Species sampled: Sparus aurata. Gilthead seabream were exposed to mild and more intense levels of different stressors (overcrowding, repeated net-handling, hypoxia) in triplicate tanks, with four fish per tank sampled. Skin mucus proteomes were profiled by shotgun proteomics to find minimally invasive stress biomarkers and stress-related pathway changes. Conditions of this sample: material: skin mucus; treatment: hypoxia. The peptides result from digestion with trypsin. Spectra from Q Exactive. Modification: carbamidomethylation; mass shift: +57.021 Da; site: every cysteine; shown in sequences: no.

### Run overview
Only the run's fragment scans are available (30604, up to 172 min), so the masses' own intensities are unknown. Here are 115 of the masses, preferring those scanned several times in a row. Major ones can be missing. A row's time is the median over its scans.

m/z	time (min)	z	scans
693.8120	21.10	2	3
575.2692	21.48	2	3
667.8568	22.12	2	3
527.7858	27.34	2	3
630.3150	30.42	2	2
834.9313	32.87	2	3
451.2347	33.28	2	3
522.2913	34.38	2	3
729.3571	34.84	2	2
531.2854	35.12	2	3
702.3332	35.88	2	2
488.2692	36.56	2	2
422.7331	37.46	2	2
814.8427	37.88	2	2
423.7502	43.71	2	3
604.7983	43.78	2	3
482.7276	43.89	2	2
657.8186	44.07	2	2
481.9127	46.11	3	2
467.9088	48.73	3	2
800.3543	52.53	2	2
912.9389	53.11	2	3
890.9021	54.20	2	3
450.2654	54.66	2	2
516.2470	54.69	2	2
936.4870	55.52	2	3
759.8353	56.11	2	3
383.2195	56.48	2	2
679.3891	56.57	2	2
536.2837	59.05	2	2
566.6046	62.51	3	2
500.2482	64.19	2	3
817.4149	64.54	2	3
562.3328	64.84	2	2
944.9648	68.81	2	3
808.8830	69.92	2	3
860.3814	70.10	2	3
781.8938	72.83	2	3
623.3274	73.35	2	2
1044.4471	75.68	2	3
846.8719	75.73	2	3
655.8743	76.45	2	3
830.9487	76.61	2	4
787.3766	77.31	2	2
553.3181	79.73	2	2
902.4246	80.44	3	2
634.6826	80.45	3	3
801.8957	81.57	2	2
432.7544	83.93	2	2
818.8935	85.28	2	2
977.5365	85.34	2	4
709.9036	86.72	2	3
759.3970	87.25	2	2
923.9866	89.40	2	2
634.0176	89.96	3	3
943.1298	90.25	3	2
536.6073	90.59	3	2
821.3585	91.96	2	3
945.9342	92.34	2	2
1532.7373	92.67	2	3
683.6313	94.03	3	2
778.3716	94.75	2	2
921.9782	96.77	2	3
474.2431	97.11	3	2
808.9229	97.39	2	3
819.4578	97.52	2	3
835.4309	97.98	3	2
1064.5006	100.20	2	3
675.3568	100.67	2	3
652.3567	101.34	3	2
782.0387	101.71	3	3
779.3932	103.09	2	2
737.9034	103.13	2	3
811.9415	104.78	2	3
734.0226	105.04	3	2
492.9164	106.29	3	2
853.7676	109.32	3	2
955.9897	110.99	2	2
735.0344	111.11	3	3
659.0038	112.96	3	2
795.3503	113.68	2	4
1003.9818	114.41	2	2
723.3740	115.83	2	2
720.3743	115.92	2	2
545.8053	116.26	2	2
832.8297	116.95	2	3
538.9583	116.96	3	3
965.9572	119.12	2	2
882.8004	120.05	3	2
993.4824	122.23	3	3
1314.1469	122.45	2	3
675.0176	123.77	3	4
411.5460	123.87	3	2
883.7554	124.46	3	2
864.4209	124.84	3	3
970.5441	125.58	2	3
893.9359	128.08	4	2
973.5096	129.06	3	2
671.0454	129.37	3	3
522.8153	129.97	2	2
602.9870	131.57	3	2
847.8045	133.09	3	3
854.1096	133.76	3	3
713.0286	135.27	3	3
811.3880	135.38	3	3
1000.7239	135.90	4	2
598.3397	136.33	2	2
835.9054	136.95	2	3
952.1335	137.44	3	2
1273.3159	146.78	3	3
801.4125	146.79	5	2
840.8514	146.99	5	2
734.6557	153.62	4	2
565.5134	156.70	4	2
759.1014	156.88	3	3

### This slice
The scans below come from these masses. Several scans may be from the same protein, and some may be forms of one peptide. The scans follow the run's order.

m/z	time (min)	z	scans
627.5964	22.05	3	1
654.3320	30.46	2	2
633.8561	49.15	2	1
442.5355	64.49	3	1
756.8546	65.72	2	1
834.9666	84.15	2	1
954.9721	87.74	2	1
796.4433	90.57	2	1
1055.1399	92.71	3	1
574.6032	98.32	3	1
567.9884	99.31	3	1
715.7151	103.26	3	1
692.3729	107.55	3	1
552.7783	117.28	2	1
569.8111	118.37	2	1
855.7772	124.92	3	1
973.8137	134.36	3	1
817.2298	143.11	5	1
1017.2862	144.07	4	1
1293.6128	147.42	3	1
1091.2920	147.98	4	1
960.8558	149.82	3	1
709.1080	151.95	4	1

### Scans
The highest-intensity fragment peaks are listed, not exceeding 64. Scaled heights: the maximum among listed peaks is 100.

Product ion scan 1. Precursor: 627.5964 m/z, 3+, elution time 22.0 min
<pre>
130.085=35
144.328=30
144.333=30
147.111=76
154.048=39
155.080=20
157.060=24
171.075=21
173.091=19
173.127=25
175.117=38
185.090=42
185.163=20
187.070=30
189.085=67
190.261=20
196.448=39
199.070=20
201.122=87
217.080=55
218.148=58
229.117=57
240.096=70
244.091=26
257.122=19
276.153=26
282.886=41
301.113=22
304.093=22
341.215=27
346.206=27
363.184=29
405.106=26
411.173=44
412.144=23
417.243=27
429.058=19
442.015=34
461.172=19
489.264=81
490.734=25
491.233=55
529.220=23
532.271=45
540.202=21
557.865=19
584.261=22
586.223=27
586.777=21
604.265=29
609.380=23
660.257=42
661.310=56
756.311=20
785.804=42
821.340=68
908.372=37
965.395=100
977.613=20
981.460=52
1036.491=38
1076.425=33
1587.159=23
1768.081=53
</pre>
Leading candidate: VEQDGMQQGSCEDAQAK
Est. probability: 0.99
Labelled peaks:
147.111: y1
218.148: y2
346.206: y3
417.243: y4
532.271: y5
661.310: y6
821.340: y7
411.173: y7++
908.372: y8
965.395: y9
229.117: b2
529.220: b5
660.257: b6
130.085: y1-NH3
1076.425: y10-NH3
201.122: a2
301.113: int. QDG
304.093: int. DGM
405.106: int. CED

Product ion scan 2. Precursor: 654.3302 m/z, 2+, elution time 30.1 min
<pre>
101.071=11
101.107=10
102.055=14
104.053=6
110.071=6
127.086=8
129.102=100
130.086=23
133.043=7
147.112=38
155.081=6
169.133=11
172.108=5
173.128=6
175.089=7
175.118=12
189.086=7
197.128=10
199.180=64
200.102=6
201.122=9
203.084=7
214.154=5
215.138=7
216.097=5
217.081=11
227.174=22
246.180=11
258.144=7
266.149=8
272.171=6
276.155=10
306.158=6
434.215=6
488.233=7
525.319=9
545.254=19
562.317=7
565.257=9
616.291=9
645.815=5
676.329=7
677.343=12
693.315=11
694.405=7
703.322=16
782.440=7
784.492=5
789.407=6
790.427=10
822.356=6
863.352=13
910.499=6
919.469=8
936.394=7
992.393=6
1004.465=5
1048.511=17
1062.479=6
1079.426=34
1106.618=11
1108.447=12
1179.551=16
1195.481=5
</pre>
Leading candidate: KMEEIDASSAVK
Est. probability: 0.99
Labelled peaks:
147.112: y1
246.180: y2
562.317: y6
677.343: y7
790.427: y8
919.469: y9
1048.511: y10
1179.551: y11
1062.479: b10
129.102: y1-H2O
130.086: y1-NH3
101.107: a1
645.815: prec-NH3++
258.144: int. SAV
102.055: E immonium
104.053: M immonium

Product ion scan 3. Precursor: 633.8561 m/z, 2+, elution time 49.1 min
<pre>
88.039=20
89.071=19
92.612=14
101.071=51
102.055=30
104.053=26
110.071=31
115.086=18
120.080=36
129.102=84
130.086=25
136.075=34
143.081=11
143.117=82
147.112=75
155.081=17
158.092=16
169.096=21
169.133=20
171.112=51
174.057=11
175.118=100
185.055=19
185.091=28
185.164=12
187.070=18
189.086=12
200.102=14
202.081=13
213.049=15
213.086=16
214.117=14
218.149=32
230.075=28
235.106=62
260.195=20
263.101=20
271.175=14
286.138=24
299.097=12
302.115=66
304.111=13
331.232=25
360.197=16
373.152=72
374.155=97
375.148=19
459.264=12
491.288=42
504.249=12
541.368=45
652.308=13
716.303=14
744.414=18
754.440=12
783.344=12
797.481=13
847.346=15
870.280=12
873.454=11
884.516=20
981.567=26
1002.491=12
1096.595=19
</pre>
Leading candidate: AVDPSQQPLLAK
Est. probability: 0.99
Labelled peaks:
147.112: y1
218.149: y2
331.232: y3
541.368: y5
797.481: y7
884.516: y8
981.567: y9
491.288: y9++
1096.595: y10
171.112: b2
286.138: b3
129.102: y1-H2O
130.086: y1-NH3
143.117: a2
88.039: D immonium
101.071: Q immonium

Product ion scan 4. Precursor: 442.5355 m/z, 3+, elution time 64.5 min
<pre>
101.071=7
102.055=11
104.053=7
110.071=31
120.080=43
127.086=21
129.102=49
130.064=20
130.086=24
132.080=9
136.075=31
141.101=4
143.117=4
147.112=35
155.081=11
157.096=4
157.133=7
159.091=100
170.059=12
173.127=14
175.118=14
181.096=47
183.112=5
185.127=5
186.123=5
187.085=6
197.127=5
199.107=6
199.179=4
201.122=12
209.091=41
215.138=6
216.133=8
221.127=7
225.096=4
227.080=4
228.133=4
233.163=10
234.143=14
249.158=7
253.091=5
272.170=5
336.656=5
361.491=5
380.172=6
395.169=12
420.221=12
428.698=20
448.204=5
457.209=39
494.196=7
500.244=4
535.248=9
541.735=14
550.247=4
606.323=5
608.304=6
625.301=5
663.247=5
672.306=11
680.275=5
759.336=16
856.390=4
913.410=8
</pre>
Leading candidate: EPWGPSHDWSK
Est. probability: 0.99
Labelled peaks:
147.112: y1
234.143: y2
420.221: y3
535.248: y4
672.306: y5
336.656: y5++
759.336: y6
380.172: y6++
856.390: y7
428.698: y7++
913.410: y8
457.209: y8++
550.247: y9++
129.102: y1-H2O
130.086: y1-NH3
216.133: y2-H2O
448.204: y8-H2O++
541.735: y9-NH3++
209.091: b2-H2O
395.169: b3-H2O
102.055: a1
199.107: a2
127.086: int. GP-CO
155.081: int. GP
225.096: int. SH
253.091: int. HD
110.071: H immonium
159.091: W immonium

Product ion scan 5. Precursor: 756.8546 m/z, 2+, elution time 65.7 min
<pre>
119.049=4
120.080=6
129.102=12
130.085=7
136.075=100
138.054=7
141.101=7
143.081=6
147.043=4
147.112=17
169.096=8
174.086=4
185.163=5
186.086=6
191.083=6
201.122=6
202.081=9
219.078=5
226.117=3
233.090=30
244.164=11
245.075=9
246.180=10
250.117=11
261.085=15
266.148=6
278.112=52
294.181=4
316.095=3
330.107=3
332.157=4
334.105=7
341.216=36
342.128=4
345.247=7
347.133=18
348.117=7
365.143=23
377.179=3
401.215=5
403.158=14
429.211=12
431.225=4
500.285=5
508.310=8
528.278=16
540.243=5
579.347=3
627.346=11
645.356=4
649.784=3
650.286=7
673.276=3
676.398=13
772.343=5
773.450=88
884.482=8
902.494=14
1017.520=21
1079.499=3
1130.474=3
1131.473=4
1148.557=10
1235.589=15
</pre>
Leading candidate: YNSMDEPPAYVVK
Est. probability: 0.99
Labelled peaks:
147.112: y1
246.180: y2
345.247: y3
508.310: y4
579.347: y5
676.398: y6
773.450: y7
902.494: y8
1017.520: y9
1148.557: y10
1235.589: y11
278.112: b2
365.143: b3
129.102: y1-H2O
130.085: y1-NH3
884.482: y8-H2O
261.085: b2-NH3
347.133: b3-H2O
348.117: b3-NH3
250.117: a2
141.101: int. PA-CO
169.096: int. PA
174.086: int. NS-CO
191.083: int. SM-CO
202.081: int. NS
219.078: int. SM
245.075: int. DE
266.148: int. PPA
316.095: int. SMD-H2O
332.157: int. PAY
334.105: int. SMD
342.128: int. DEP
429.211: int. PPAY
431.225: int. PAYV
528.278: int. PPAYV
627.346: int. PPAYVV
136.075: Y immonium

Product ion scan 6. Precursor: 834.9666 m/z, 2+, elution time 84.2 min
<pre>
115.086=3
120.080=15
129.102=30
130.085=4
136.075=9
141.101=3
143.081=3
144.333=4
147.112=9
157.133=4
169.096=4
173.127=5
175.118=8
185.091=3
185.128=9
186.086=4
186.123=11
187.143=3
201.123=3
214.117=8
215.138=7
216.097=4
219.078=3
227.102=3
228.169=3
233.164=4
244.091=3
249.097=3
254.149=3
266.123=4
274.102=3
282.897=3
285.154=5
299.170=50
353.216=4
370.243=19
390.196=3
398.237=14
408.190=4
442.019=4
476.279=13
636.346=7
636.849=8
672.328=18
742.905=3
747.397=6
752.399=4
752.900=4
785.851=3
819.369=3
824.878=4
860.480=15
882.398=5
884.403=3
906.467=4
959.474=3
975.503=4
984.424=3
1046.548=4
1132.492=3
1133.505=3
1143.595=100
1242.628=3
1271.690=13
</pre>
Leading candidate: IANVKPADLGVDLTSR
Est. probability: 0.99
Labelled peaks:
175.118: y1
476.279: y4
747.397: y7
860.480: y8
975.503: y9
1046.548: y10
1143.595: y11
1271.690: y12
636.346: y12++
742.905: y14++
185.128: b2
299.170: b3
398.237: b4
157.133: a2
370.243: a4
141.101: int. PA-CO
169.096: int. PA
186.086: int. AN
186.123: int. NV-CO
187.143: int. LT-CO
214.117: int. NV
215.138: int. LT
228.169: int. VK
285.154: int. ANV
636.849: y12++ isotope

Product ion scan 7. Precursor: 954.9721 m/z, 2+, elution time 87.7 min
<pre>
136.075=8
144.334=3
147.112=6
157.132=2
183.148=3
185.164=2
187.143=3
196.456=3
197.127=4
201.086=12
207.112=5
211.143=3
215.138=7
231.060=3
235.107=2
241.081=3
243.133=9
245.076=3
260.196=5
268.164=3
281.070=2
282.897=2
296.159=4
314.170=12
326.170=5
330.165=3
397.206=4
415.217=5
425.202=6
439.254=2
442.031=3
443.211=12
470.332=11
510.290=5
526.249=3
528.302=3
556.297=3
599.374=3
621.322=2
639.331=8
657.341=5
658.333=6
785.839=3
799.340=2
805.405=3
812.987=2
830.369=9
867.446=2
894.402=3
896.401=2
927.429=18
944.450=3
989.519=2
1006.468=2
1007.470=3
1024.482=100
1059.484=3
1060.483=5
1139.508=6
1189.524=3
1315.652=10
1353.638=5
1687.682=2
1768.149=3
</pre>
Leading candidate: ELAEITLDPPPNCSAGPK
Est. probability: 0.99
Labelled peaks:
147.112: y1
927.429: y9
1024.482: y10
1139.508: y11
1353.638: y13
243.133: b2
314.170: b3
443.211: b4
556.297: b5
657.341: b6
1006.468: y10-H2O
296.159: b3-H2O
425.202: b4-H2O
639.331: b6-H2O
867.446: b8-H2O
215.138: a2
415.217: a4
528.302: a5
201.086: int. AE
326.170: int. LDP
330.165: int. TLD
1007.470: y10-H2O isotope

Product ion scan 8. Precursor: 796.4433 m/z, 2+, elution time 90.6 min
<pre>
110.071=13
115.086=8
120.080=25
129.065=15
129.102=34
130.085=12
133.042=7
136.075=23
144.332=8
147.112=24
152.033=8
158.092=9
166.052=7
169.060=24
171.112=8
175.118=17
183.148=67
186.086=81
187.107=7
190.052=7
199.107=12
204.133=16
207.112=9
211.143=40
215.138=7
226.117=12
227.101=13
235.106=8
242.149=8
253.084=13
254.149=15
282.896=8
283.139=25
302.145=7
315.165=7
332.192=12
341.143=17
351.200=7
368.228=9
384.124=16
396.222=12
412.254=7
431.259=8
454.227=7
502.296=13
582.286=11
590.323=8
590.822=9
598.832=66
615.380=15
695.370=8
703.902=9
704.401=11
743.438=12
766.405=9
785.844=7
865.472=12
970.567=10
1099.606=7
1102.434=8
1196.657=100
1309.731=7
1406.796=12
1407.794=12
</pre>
Leading candidate: GQPLPENLQLAVQGK
Est. probability: 0.99
Labelled peaks:
147.112: y1
204.133: y2
332.192: y3
431.259: y4
502.296: y5
615.380: y6
743.438: y7
970.567: y9
1099.606: y10
1196.657: y11
598.832: y11++
1309.731: y12
1406.796: y13
703.902: y13++
186.086: b2
283.139: b3
396.222: b4
129.102: y1-H2O
130.085: y1-NH3
187.107: y2-NH3
315.165: y3-NH3
590.323: y11-NH3++
169.060: b2-NH3
158.092: a2
368.228: a4
171.112: int. AV
183.148: int. PL-CO
199.107: int. PE-CO
211.143: int. PL
226.117: int. QP
227.101: int. PE
242.149: int. LQ
341.143: int. PEN
412.254: int. QLAV
454.227: int. LPEN
582.286: int. PENLQ
695.370: int. PENLQL
590.822: y11-NH3++ isotope
704.401: y13++ isotope
1407.794: y13 isotope

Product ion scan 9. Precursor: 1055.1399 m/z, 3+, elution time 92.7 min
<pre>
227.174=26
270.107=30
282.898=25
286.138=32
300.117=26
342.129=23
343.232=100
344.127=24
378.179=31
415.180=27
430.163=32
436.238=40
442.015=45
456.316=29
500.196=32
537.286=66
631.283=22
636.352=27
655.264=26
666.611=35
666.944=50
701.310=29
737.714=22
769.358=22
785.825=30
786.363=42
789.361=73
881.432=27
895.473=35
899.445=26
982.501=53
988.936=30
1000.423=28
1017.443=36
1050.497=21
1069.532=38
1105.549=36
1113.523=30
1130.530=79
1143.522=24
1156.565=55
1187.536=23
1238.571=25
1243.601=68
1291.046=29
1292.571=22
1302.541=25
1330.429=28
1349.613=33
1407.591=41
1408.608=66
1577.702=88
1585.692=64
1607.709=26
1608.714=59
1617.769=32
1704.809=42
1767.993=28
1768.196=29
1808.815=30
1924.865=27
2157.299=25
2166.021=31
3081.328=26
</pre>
Leading candidate: KVDGDGEGTSAIGPDGEPMDESSQMSELPVK as its M+1 isotope
Est. probability: 0.90
Labelled peaks:
343.232: y3
456.316: y4
1105.549: y10
1349.613: y12
1577.702: y14
789.361: y14++
701.310: b7
1017.443: b11
1130.530: b12
1187.536: b13
1585.692: b17
1143.522: y22-H2O++
1000.423: b11-NH3
270.107: int. GPD
344.127: int. PMD

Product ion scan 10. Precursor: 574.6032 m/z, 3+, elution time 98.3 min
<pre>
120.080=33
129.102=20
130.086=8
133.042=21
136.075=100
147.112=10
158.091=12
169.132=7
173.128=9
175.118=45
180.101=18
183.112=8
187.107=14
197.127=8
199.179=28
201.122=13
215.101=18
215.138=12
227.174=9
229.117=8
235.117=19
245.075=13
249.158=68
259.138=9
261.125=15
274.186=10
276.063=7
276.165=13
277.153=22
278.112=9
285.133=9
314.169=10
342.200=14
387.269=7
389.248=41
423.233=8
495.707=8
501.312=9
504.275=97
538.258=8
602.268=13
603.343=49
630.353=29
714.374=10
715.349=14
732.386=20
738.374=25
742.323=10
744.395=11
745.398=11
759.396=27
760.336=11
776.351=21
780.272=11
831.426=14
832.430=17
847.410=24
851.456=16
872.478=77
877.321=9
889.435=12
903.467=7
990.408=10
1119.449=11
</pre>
Leading candidate: unknown

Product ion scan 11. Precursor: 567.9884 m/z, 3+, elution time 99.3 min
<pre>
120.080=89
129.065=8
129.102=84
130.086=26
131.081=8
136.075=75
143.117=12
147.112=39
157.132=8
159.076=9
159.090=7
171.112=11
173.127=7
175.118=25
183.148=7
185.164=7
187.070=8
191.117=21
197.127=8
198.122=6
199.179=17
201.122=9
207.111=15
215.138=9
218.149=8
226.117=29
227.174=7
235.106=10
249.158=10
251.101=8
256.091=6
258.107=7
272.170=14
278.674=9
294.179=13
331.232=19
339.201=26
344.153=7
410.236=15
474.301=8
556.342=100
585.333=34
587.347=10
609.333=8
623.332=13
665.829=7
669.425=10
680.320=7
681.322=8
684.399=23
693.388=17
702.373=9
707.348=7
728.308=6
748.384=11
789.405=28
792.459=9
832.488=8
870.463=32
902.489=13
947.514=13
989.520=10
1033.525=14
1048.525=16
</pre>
Leading candidate: KLTGGQVADYIPQLAK
Est. probability: 0.99
Labelled peaks:
147.112: y1
218.149: y2
331.232: y3
556.342: y5
278.674: y5++
669.425: y6
832.488: y7
947.514: y8
585.333: b6
684.399: b7
870.463: b9
1033.525: b10
129.102: y1-H2O
130.086: y1-NH3
201.122: y2-NH3
339.201: int. IPQ
344.153: int. TGGQ
410.236: int. PQLA
136.075: Y immonium

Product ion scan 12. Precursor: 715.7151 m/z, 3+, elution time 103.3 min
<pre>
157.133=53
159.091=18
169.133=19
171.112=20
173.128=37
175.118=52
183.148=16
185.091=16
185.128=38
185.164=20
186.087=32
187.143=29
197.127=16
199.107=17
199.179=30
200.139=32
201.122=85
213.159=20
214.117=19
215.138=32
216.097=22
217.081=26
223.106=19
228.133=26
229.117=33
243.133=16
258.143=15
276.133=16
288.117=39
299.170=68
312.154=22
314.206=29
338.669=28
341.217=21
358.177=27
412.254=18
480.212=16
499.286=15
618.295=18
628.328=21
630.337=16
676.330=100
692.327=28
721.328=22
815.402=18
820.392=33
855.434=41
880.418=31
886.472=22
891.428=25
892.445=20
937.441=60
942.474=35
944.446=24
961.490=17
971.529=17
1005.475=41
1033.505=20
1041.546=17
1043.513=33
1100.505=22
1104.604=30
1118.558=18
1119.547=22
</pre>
Leading candidate: LINEGHIDLVVNLPNNNTR
Est. probability: 0.90
Labelled peaks:
175.118: y1
618.295: y5
358.177: y6++
942.474: y8
1041.546: y9
341.217: b3
892.445: b8
1104.604: b10
199.179: a2

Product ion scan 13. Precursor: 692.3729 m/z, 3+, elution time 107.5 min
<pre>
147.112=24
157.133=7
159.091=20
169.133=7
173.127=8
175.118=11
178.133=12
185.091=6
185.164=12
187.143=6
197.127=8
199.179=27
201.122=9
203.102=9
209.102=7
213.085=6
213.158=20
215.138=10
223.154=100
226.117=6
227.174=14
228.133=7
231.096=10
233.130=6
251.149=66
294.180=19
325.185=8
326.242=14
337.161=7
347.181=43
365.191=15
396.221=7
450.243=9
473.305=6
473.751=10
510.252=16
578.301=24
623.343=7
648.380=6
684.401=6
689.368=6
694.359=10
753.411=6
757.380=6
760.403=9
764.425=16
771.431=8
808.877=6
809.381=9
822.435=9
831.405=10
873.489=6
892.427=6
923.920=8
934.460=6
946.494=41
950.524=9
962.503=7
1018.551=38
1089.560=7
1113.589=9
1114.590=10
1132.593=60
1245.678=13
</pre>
Leading candidate: AHQLQPSSIYSVYQAAAIK
Est. probability: 0.90
Labelled peaks:
147.112: y1
473.305: y5
764.425: y7
950.524: y9
1113.589: y10
209.102: b2
337.161: b3
450.243: b4
578.301: b5
962.503: b9
831.405: b8-H2O
1114.590: y10 isotope

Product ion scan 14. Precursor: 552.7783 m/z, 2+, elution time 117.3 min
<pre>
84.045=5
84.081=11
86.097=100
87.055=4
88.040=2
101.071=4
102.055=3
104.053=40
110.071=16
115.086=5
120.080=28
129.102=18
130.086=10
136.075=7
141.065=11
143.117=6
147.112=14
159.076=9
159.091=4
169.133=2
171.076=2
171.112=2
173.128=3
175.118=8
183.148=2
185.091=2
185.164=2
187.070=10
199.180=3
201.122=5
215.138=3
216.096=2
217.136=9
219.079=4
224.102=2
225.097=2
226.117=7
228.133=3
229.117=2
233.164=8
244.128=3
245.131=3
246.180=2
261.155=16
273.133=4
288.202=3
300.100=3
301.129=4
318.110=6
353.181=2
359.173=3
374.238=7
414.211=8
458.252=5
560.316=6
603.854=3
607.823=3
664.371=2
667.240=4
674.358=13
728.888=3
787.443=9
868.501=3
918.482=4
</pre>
Leading candidate: ADMLNWLNK
Est. probability: 0.99
Labelled peaks:
147.112: y1
261.155: y2
374.238: y3
560.316: y4
674.358: y5
787.443: y6
918.482: y7
187.070: b2
318.110: b3
129.102: y1-H2O
130.086: y1-NH3
244.128: y2-NH3
300.100: b3-H2O
159.076: a2
217.136: int. ML-CO
228.133: int. LN
245.131: int. ML
273.133: int. NW-CO
301.129: int. NW
359.173: int. MLN
414.211: int. LNW
84.081: K-NH3 immonium
86.097: L/I immonium
87.055: N immonium
88.040: D immonium
104.053: M immonium
159.091: W immonium

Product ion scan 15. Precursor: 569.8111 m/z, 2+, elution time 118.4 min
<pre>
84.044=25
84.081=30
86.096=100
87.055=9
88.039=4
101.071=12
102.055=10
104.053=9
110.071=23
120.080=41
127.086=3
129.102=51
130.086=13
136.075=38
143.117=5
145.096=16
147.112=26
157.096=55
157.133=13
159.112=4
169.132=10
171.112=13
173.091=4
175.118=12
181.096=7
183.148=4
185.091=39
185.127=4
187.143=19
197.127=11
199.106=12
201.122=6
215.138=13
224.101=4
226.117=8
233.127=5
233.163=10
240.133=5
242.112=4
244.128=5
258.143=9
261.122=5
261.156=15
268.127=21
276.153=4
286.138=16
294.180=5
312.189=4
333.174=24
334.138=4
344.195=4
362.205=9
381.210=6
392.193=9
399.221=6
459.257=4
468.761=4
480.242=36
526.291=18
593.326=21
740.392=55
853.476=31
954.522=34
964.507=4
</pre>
Leading candidate: SPTLFIFGEK
Est. probability: 0.99
Labelled peaks:
147.112: y1
276.153: y2
333.174: y3
480.242: y4
593.326: y5
740.392: y6
853.476: y7
954.522: y8
526.291: y9++
185.091: b2
286.138: b3
399.221: b4
129.102: y1-H2O
130.086: y1-NH3
468.761: y8-H2O++
268.127: b3-H2O
381.210: b4-H2O
157.096: a2
258.143: a3
171.112: int. PT-CO
181.096: int. PT-H2O
187.143: int. TL-CO
197.127: int. TL-H2O
199.106: int. PT
215.138: int. TL
233.163: int. LF-CO
261.156: int. LF
294.180: int. PTL-H2O
312.189: int. PTL
334.138: int. FGE
344.195: int. TLF-H2O
362.205: int. TLF
459.257: int. PTLF
84.044: E-H2O immonium
84.081: K-NH3 immonium
86.096: L/I immonium
102.055: E immonium
120.080: F immonium

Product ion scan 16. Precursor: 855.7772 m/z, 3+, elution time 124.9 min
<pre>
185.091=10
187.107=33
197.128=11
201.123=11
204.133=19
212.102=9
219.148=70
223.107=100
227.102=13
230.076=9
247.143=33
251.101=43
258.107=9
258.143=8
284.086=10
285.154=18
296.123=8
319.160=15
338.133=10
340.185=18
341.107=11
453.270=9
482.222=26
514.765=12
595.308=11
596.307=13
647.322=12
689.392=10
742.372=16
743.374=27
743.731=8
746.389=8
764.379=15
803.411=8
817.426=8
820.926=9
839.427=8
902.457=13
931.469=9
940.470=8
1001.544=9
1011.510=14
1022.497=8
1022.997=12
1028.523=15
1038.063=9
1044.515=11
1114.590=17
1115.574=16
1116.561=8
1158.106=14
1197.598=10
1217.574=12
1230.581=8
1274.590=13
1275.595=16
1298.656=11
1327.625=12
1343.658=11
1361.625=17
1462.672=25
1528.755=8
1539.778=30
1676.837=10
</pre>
Leading candidate: SYSPELIVHPVLDSPNAVEEIEK
Est. probability: 0.99
Labelled peaks:
647.322: y5
746.389: y6
817.426: y7
931.469: y8
1028.523: y9
514.765: y9++
1230.581: y11
1343.658: y12
1539.778: y14
1676.837: y15
1001.544: y18++
1114.590: y20++
1158.106: y21++
251.101: b2
338.133: b3
258.143: y2-H2O
223.107: a2
285.154: int. NAV
340.185: int. PEL
453.270: int. PELI
689.392: int. PELIVH

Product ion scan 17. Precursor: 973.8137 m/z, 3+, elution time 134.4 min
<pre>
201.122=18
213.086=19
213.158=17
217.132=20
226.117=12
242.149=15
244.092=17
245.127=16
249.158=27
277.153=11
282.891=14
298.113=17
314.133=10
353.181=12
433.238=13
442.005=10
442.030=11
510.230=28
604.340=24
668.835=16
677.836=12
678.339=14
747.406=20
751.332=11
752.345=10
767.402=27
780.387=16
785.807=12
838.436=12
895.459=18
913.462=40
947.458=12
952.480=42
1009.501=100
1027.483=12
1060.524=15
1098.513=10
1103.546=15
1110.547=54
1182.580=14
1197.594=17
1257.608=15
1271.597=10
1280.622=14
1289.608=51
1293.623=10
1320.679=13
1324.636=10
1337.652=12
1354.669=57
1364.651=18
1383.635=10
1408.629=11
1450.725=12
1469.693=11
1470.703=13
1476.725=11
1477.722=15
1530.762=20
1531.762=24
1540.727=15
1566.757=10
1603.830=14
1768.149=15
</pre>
Leading candidate: YIPGSGPNPSGPVGVADPFTGGGAYSSAALR
Est. probability: 0.90
Labelled peaks:
604.340: y6
767.402: y7
838.436: y8
895.459: y9
952.480: y10
1009.501: y11
1110.547: y12
1257.608: y13
1354.669: y14
677.836: y14++
1469.693: y15
1540.727: y16
277.153: b2
1027.483: b11
1280.622: b14
1450.725: b16
1337.652: y14-NH3
668.835: y14-H2O++
249.158: a2
213.086: int. DP
217.132: int. PF-CO
245.127: int. PF
510.230: int. PGSGPN
678.339: y14++ isotope
1470.703: y15 isotope

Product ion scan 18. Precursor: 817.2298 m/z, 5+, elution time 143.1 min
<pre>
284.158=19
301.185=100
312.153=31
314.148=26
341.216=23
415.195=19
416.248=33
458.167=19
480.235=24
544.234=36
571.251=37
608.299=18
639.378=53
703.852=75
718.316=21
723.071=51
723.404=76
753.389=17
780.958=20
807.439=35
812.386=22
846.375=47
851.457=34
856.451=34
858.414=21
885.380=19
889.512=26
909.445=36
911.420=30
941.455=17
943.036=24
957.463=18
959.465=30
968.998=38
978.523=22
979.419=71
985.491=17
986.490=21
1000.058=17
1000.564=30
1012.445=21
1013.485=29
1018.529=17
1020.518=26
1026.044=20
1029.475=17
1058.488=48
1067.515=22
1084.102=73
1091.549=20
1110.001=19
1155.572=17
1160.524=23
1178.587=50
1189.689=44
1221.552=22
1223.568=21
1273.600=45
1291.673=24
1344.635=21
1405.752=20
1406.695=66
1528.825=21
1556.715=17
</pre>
Leading candidate: MLPAMDRPM(+15.99)TLPSFPDVPAGGPEVGVTLPLKPDPQIPGK
Est. probability: 0.30
Lower-ranked matches: MLPAM(+15.99)DRPMTLPSFPDVPAGGPEVGVTLPLKPDPQIPGK (0.25); M(+15.99)LPAMDRPMTLPSFPDVPAGGPEVGVTLPLKPDPQIPGK (0.10)
Labelled peaks, assuming the first:
301.185: y3
639.378: y6
851.457: y8
1189.689: y11
943.036: y18++
1000.058: y20++
1084.102: y22++
723.071: y22+++
1160.524: b10
1273.600: b11
284.158: y3-NH3
312.153: int. PDV
544.234: int. PSFPD
723.404: y22+++ isotope
1000.564: y20++ isotope

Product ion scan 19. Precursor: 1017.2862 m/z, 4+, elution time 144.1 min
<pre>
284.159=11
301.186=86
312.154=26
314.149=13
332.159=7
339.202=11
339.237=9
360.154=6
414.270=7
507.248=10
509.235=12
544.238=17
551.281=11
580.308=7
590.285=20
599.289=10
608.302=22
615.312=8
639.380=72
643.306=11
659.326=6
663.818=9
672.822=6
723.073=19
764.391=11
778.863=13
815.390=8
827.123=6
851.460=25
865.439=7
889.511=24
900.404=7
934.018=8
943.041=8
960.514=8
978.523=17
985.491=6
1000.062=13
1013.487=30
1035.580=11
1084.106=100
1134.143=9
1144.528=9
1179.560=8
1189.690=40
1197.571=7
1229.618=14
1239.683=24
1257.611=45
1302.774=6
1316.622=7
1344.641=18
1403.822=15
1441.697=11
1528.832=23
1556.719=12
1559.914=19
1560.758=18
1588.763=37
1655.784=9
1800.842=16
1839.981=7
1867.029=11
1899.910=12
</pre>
Leading candidate: MLPAMDRPMTLPSFPDVPAGGPEVGVTLPLKPDPQIPGK
Est. probability: 0.85
Labelled peaks:
301.186: y3
414.270: y4
639.380: y6
851.460: y8
1189.690: y11
1302.774: y12
1403.822: y13
1559.914: y15
943.041: y18++
1000.062: y20++
1035.580: y21++
1084.106: y22++
723.073: y22+++
1239.683: y25++
815.390: b7
1144.528: b10
1257.611: b11
1441.697: b13
1588.763: b14
1800.842: b16
1899.910: b17
284.159: y3-NH3
1229.618: a11
312.154: int. PDV
314.149: int. PSF-H2O
332.159: int. PSF
339.202: int. PQI
339.237: int. PLK
360.154: int. FPD
509.235: int. PAGGPE
544.238: int. PSFPD
551.281: int. PDPQI
643.306: int. PSFPDV

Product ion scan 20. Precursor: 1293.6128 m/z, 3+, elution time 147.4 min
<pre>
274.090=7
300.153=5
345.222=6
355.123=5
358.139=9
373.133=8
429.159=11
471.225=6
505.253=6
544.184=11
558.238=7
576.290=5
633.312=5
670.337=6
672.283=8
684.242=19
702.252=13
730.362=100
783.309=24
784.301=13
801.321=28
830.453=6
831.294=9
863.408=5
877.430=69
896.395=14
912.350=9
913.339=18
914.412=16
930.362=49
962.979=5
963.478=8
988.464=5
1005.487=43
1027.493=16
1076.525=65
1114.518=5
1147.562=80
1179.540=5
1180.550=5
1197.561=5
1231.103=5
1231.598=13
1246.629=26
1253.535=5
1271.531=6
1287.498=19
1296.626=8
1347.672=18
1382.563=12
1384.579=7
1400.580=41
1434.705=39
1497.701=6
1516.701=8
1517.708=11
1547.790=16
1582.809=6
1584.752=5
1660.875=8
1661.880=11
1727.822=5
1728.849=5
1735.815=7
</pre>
Leading candidate: VAEEENEEPMEIP(+15.99)SEDDGTVLLSTVAAQFPGACGLR as its M+2 isotope
Est. probability: 0.85
Labelled peaks:
345.222: y3
505.253: y4
576.290: y5
633.312: y6
730.362: y7
877.430: y8
1005.487: y9
1076.525: y10
1147.562: y11
1246.629: y12
1347.672: y13
1434.705: y14
1547.790: y15
1660.875: y16
300.153: b3
558.238: b5
672.283: b6
801.321: b7
930.362: b8
1287.498: b11
1400.580: b12
988.464: y9-NH3
783.309: b7-H2O
784.301: b7-NH3
912.350: b8-H2O
913.339: b8-NH3
1382.563: b12-H2O
355.123: int. EEN-H2O
358.139: int. EPM
373.133: int. EEN
471.225: int. PMEI
1661.880: y16 isotope

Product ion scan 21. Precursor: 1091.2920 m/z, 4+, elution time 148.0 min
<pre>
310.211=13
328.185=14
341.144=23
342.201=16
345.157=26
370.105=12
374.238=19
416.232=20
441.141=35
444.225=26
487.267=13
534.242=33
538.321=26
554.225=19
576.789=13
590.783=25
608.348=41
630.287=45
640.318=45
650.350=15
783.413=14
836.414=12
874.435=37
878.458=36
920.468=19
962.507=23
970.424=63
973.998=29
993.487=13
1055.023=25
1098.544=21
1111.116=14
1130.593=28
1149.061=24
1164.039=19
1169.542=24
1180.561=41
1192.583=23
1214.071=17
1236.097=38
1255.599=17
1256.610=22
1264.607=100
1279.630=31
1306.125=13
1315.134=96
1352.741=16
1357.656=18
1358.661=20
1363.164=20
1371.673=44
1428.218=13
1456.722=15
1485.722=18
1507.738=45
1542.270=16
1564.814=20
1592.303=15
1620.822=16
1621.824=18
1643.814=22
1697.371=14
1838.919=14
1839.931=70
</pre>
Leading candidate: GVGMVADPENPLVLDILTGSSTSYSFFPDRPISQYPHAVGK
Est. probability: 0.90
Labelled peaks:
374.238: y4
608.348: y6
1352.741: y12
1564.814: y14
1055.023: y18++
1098.544: y19++
1149.061: y20++
1192.583: y21++
1236.097: y22++
1264.607: y23++
1315.134: y24++
1371.673: y25++
1428.218: y26++
1485.722: y27++
1542.270: y28++
345.157: b4
444.225: b5
630.287: b7
970.424: b10
1180.561: b12
1279.630: b13
1507.738: b15
1620.822: b16
1255.599: y23-H2O++
1306.125: y24-H2O++
1363.164: y25-NH3++
416.232: a5
310.211: int. PLV
328.185: int. VLD
341.144: int. PEN
342.201: int. LDI
538.321: int. PLVLD
650.350: int. PENPLV
1621.824: b16 isotope

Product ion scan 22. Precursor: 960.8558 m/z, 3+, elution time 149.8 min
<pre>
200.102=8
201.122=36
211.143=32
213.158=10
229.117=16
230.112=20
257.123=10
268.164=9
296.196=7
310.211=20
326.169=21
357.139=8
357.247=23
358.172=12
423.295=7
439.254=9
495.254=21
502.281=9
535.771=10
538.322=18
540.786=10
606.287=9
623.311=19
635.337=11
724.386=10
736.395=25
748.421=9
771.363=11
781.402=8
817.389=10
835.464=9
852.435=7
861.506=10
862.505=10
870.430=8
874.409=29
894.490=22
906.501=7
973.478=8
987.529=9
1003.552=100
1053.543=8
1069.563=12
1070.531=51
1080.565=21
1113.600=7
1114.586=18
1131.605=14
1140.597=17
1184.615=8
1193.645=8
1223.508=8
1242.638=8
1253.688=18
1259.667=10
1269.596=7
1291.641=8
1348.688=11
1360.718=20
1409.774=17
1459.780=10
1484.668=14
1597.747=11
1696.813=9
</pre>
Leading candidate: DIPIVIDADGLWLVTQQPAVIQGYQK
Est. probability: 0.99
Labelled peaks:
495.254: y4
623.311: y5
736.395: y6
835.464: y7
906.501: y8
1003.552: y9
502.281: y9++
1131.605: y10
1259.667: y11
1360.718: y12
1459.780: y13
229.117: b2
326.169: b3
439.254: b4
538.322: b5
606.287: y5-NH3
1114.586: y10-NH3
1242.638: y11-NH3
748.421: b7-H2O
201.122: a2
211.143: int. IP
213.158: int. IV
230.112: int. TQ
257.123: int. QQ
268.164: int. PAV
310.211: int. PIV
358.172: int. TQQ
423.295: int. IPIV

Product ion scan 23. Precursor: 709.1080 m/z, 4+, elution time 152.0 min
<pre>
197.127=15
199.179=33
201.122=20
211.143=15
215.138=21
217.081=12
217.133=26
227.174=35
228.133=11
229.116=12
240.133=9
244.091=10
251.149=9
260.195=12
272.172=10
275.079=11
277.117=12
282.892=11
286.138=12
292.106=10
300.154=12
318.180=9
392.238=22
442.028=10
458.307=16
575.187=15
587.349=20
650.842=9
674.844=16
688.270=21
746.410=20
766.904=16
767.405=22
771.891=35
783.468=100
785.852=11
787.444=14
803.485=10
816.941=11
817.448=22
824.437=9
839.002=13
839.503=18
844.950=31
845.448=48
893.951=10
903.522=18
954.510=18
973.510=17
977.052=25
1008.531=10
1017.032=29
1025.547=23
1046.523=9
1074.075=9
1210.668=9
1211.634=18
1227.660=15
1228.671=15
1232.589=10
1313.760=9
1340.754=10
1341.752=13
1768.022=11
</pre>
Leading candidate: CGGQGDLLSGSLGVLAHWAHAASAAGTLR
Est. probability: 0.90
Labelled peaks:
746.410: y8
817.448: y9
954.510: y10
1025.547: y11
1211.634: y12
674.844: y13++
766.904: y15++
844.950: y17++
973.510: y20++
1017.032: y21++
275.079: b3
575.187: b6
688.270: b7
1008.531: y11-NH3
286.138: int. GDL
767.405: y15++ isotope
845.448: y17++ isotope

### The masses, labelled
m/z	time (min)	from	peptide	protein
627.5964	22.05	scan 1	VEQDGMQQGSCEDAQAK	Fetuin B (A0A671VS13)
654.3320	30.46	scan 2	KMEEIDASSAVK	TARDBP
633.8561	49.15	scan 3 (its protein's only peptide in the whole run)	AVDPSQQPLLAK	METTL18 (rests on one peptide)
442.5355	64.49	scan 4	EPWGPSHDWSK	CMBL
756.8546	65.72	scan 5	YNSMDEPPAYVVK	TXNDC5
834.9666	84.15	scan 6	IANVKPADLGVDLTSR	ETFB
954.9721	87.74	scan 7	ELAEITLDPPPNCSAGPK	E2 ubiquitin-conjugating enzyme (A0A671W3S4)
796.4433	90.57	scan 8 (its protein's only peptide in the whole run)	GQPLPENLQLAVQGK	smarca2 (rests on one peptide)
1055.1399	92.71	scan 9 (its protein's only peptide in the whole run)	KVDGDGEGTSAIGPDGEPMDESSQMSELPVK as its M+1 isotope	smarca2 (rests on one peptide)
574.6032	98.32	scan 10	unknown	-
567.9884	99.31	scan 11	KLTGGQVADYIPQLAK	glsb
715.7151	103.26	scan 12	LINEGHIDLVVNLPNNNTR	CPS1
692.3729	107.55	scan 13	AHQLQPSSIYSVYQAAAIK	SKIC3
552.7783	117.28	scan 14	ADMLNWLNK	CMBL
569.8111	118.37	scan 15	SPTLFIFGEK	CMBL
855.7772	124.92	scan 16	SYSPELIVHPVLDSPNAVEEIEK	NAXD
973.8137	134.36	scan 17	YIPGSGPNPSGPVGVADPFTGGGAYSSAALR	PLAA
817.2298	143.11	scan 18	MLPAMDRPM(+15.99)TLPSFPDVPAGGPEVGVTLPLKPDPQIPGK (only a guess)	Fetuin B (A0A671VS13), if the peptide is right
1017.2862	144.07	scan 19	MLPAMDRPMTLPSFPDVPAGGPEVGVTLPLKPDPQIPGK	Fetuin B (A0A671VS13)
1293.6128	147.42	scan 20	VAEEENEEPMEIP(+15.99)SEDDGTVLLSTVAAQFPGACGLR as its M+2 isotope	TARDBP
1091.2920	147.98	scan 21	GVGMVADPENPLVLDILTGSSTSYSFFPDRPISQYPHAVGK	-
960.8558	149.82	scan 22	DIPIVIDADGLWLVTQQPAVIQGYQK	NAXD
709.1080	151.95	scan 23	CGGQGDLLSGSLGVLAHWAHAASAAGTLR	NAXD

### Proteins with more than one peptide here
- Scans 1 and 19: 2 peptides of Fetuin B (LOC115591718, A0A671VS13). These scans cover residues 106-122 and 514-552 of its 592 residues. Scan 18 may belong here too.
- Scans 2 and 20: 2 peptides of TAR DNA-binding protein 43 (TARDBP, A0A671WC67). These scans cover residues 8-43 and 94-105 of its 482 residues.
- Scans 4, 14 and 15: 3 peptides of Carboxymethylenebutenolidase homolog (CMBL, A0A671XEN8). These scans cover residues 83-93, 169-178 and 235-243 of its 245 residues.
- Scans 8 and 9: 2 peptides of SWI/SNF related BAF chromatin remodeling complex subunit ATPase 2 (smarca2, A0A671WRI6). These scans cover residues 207-221 and 572-602 of its 1595 residues.
- Scans 16, 22 and 23: 3 peptides of ATP-dependent (S)-NAD(P)H-hydrate dehydratase (NAXD, A0A671WA51). These scans cover residues 395-417, 452-477 and 547-575 of its 625 residues.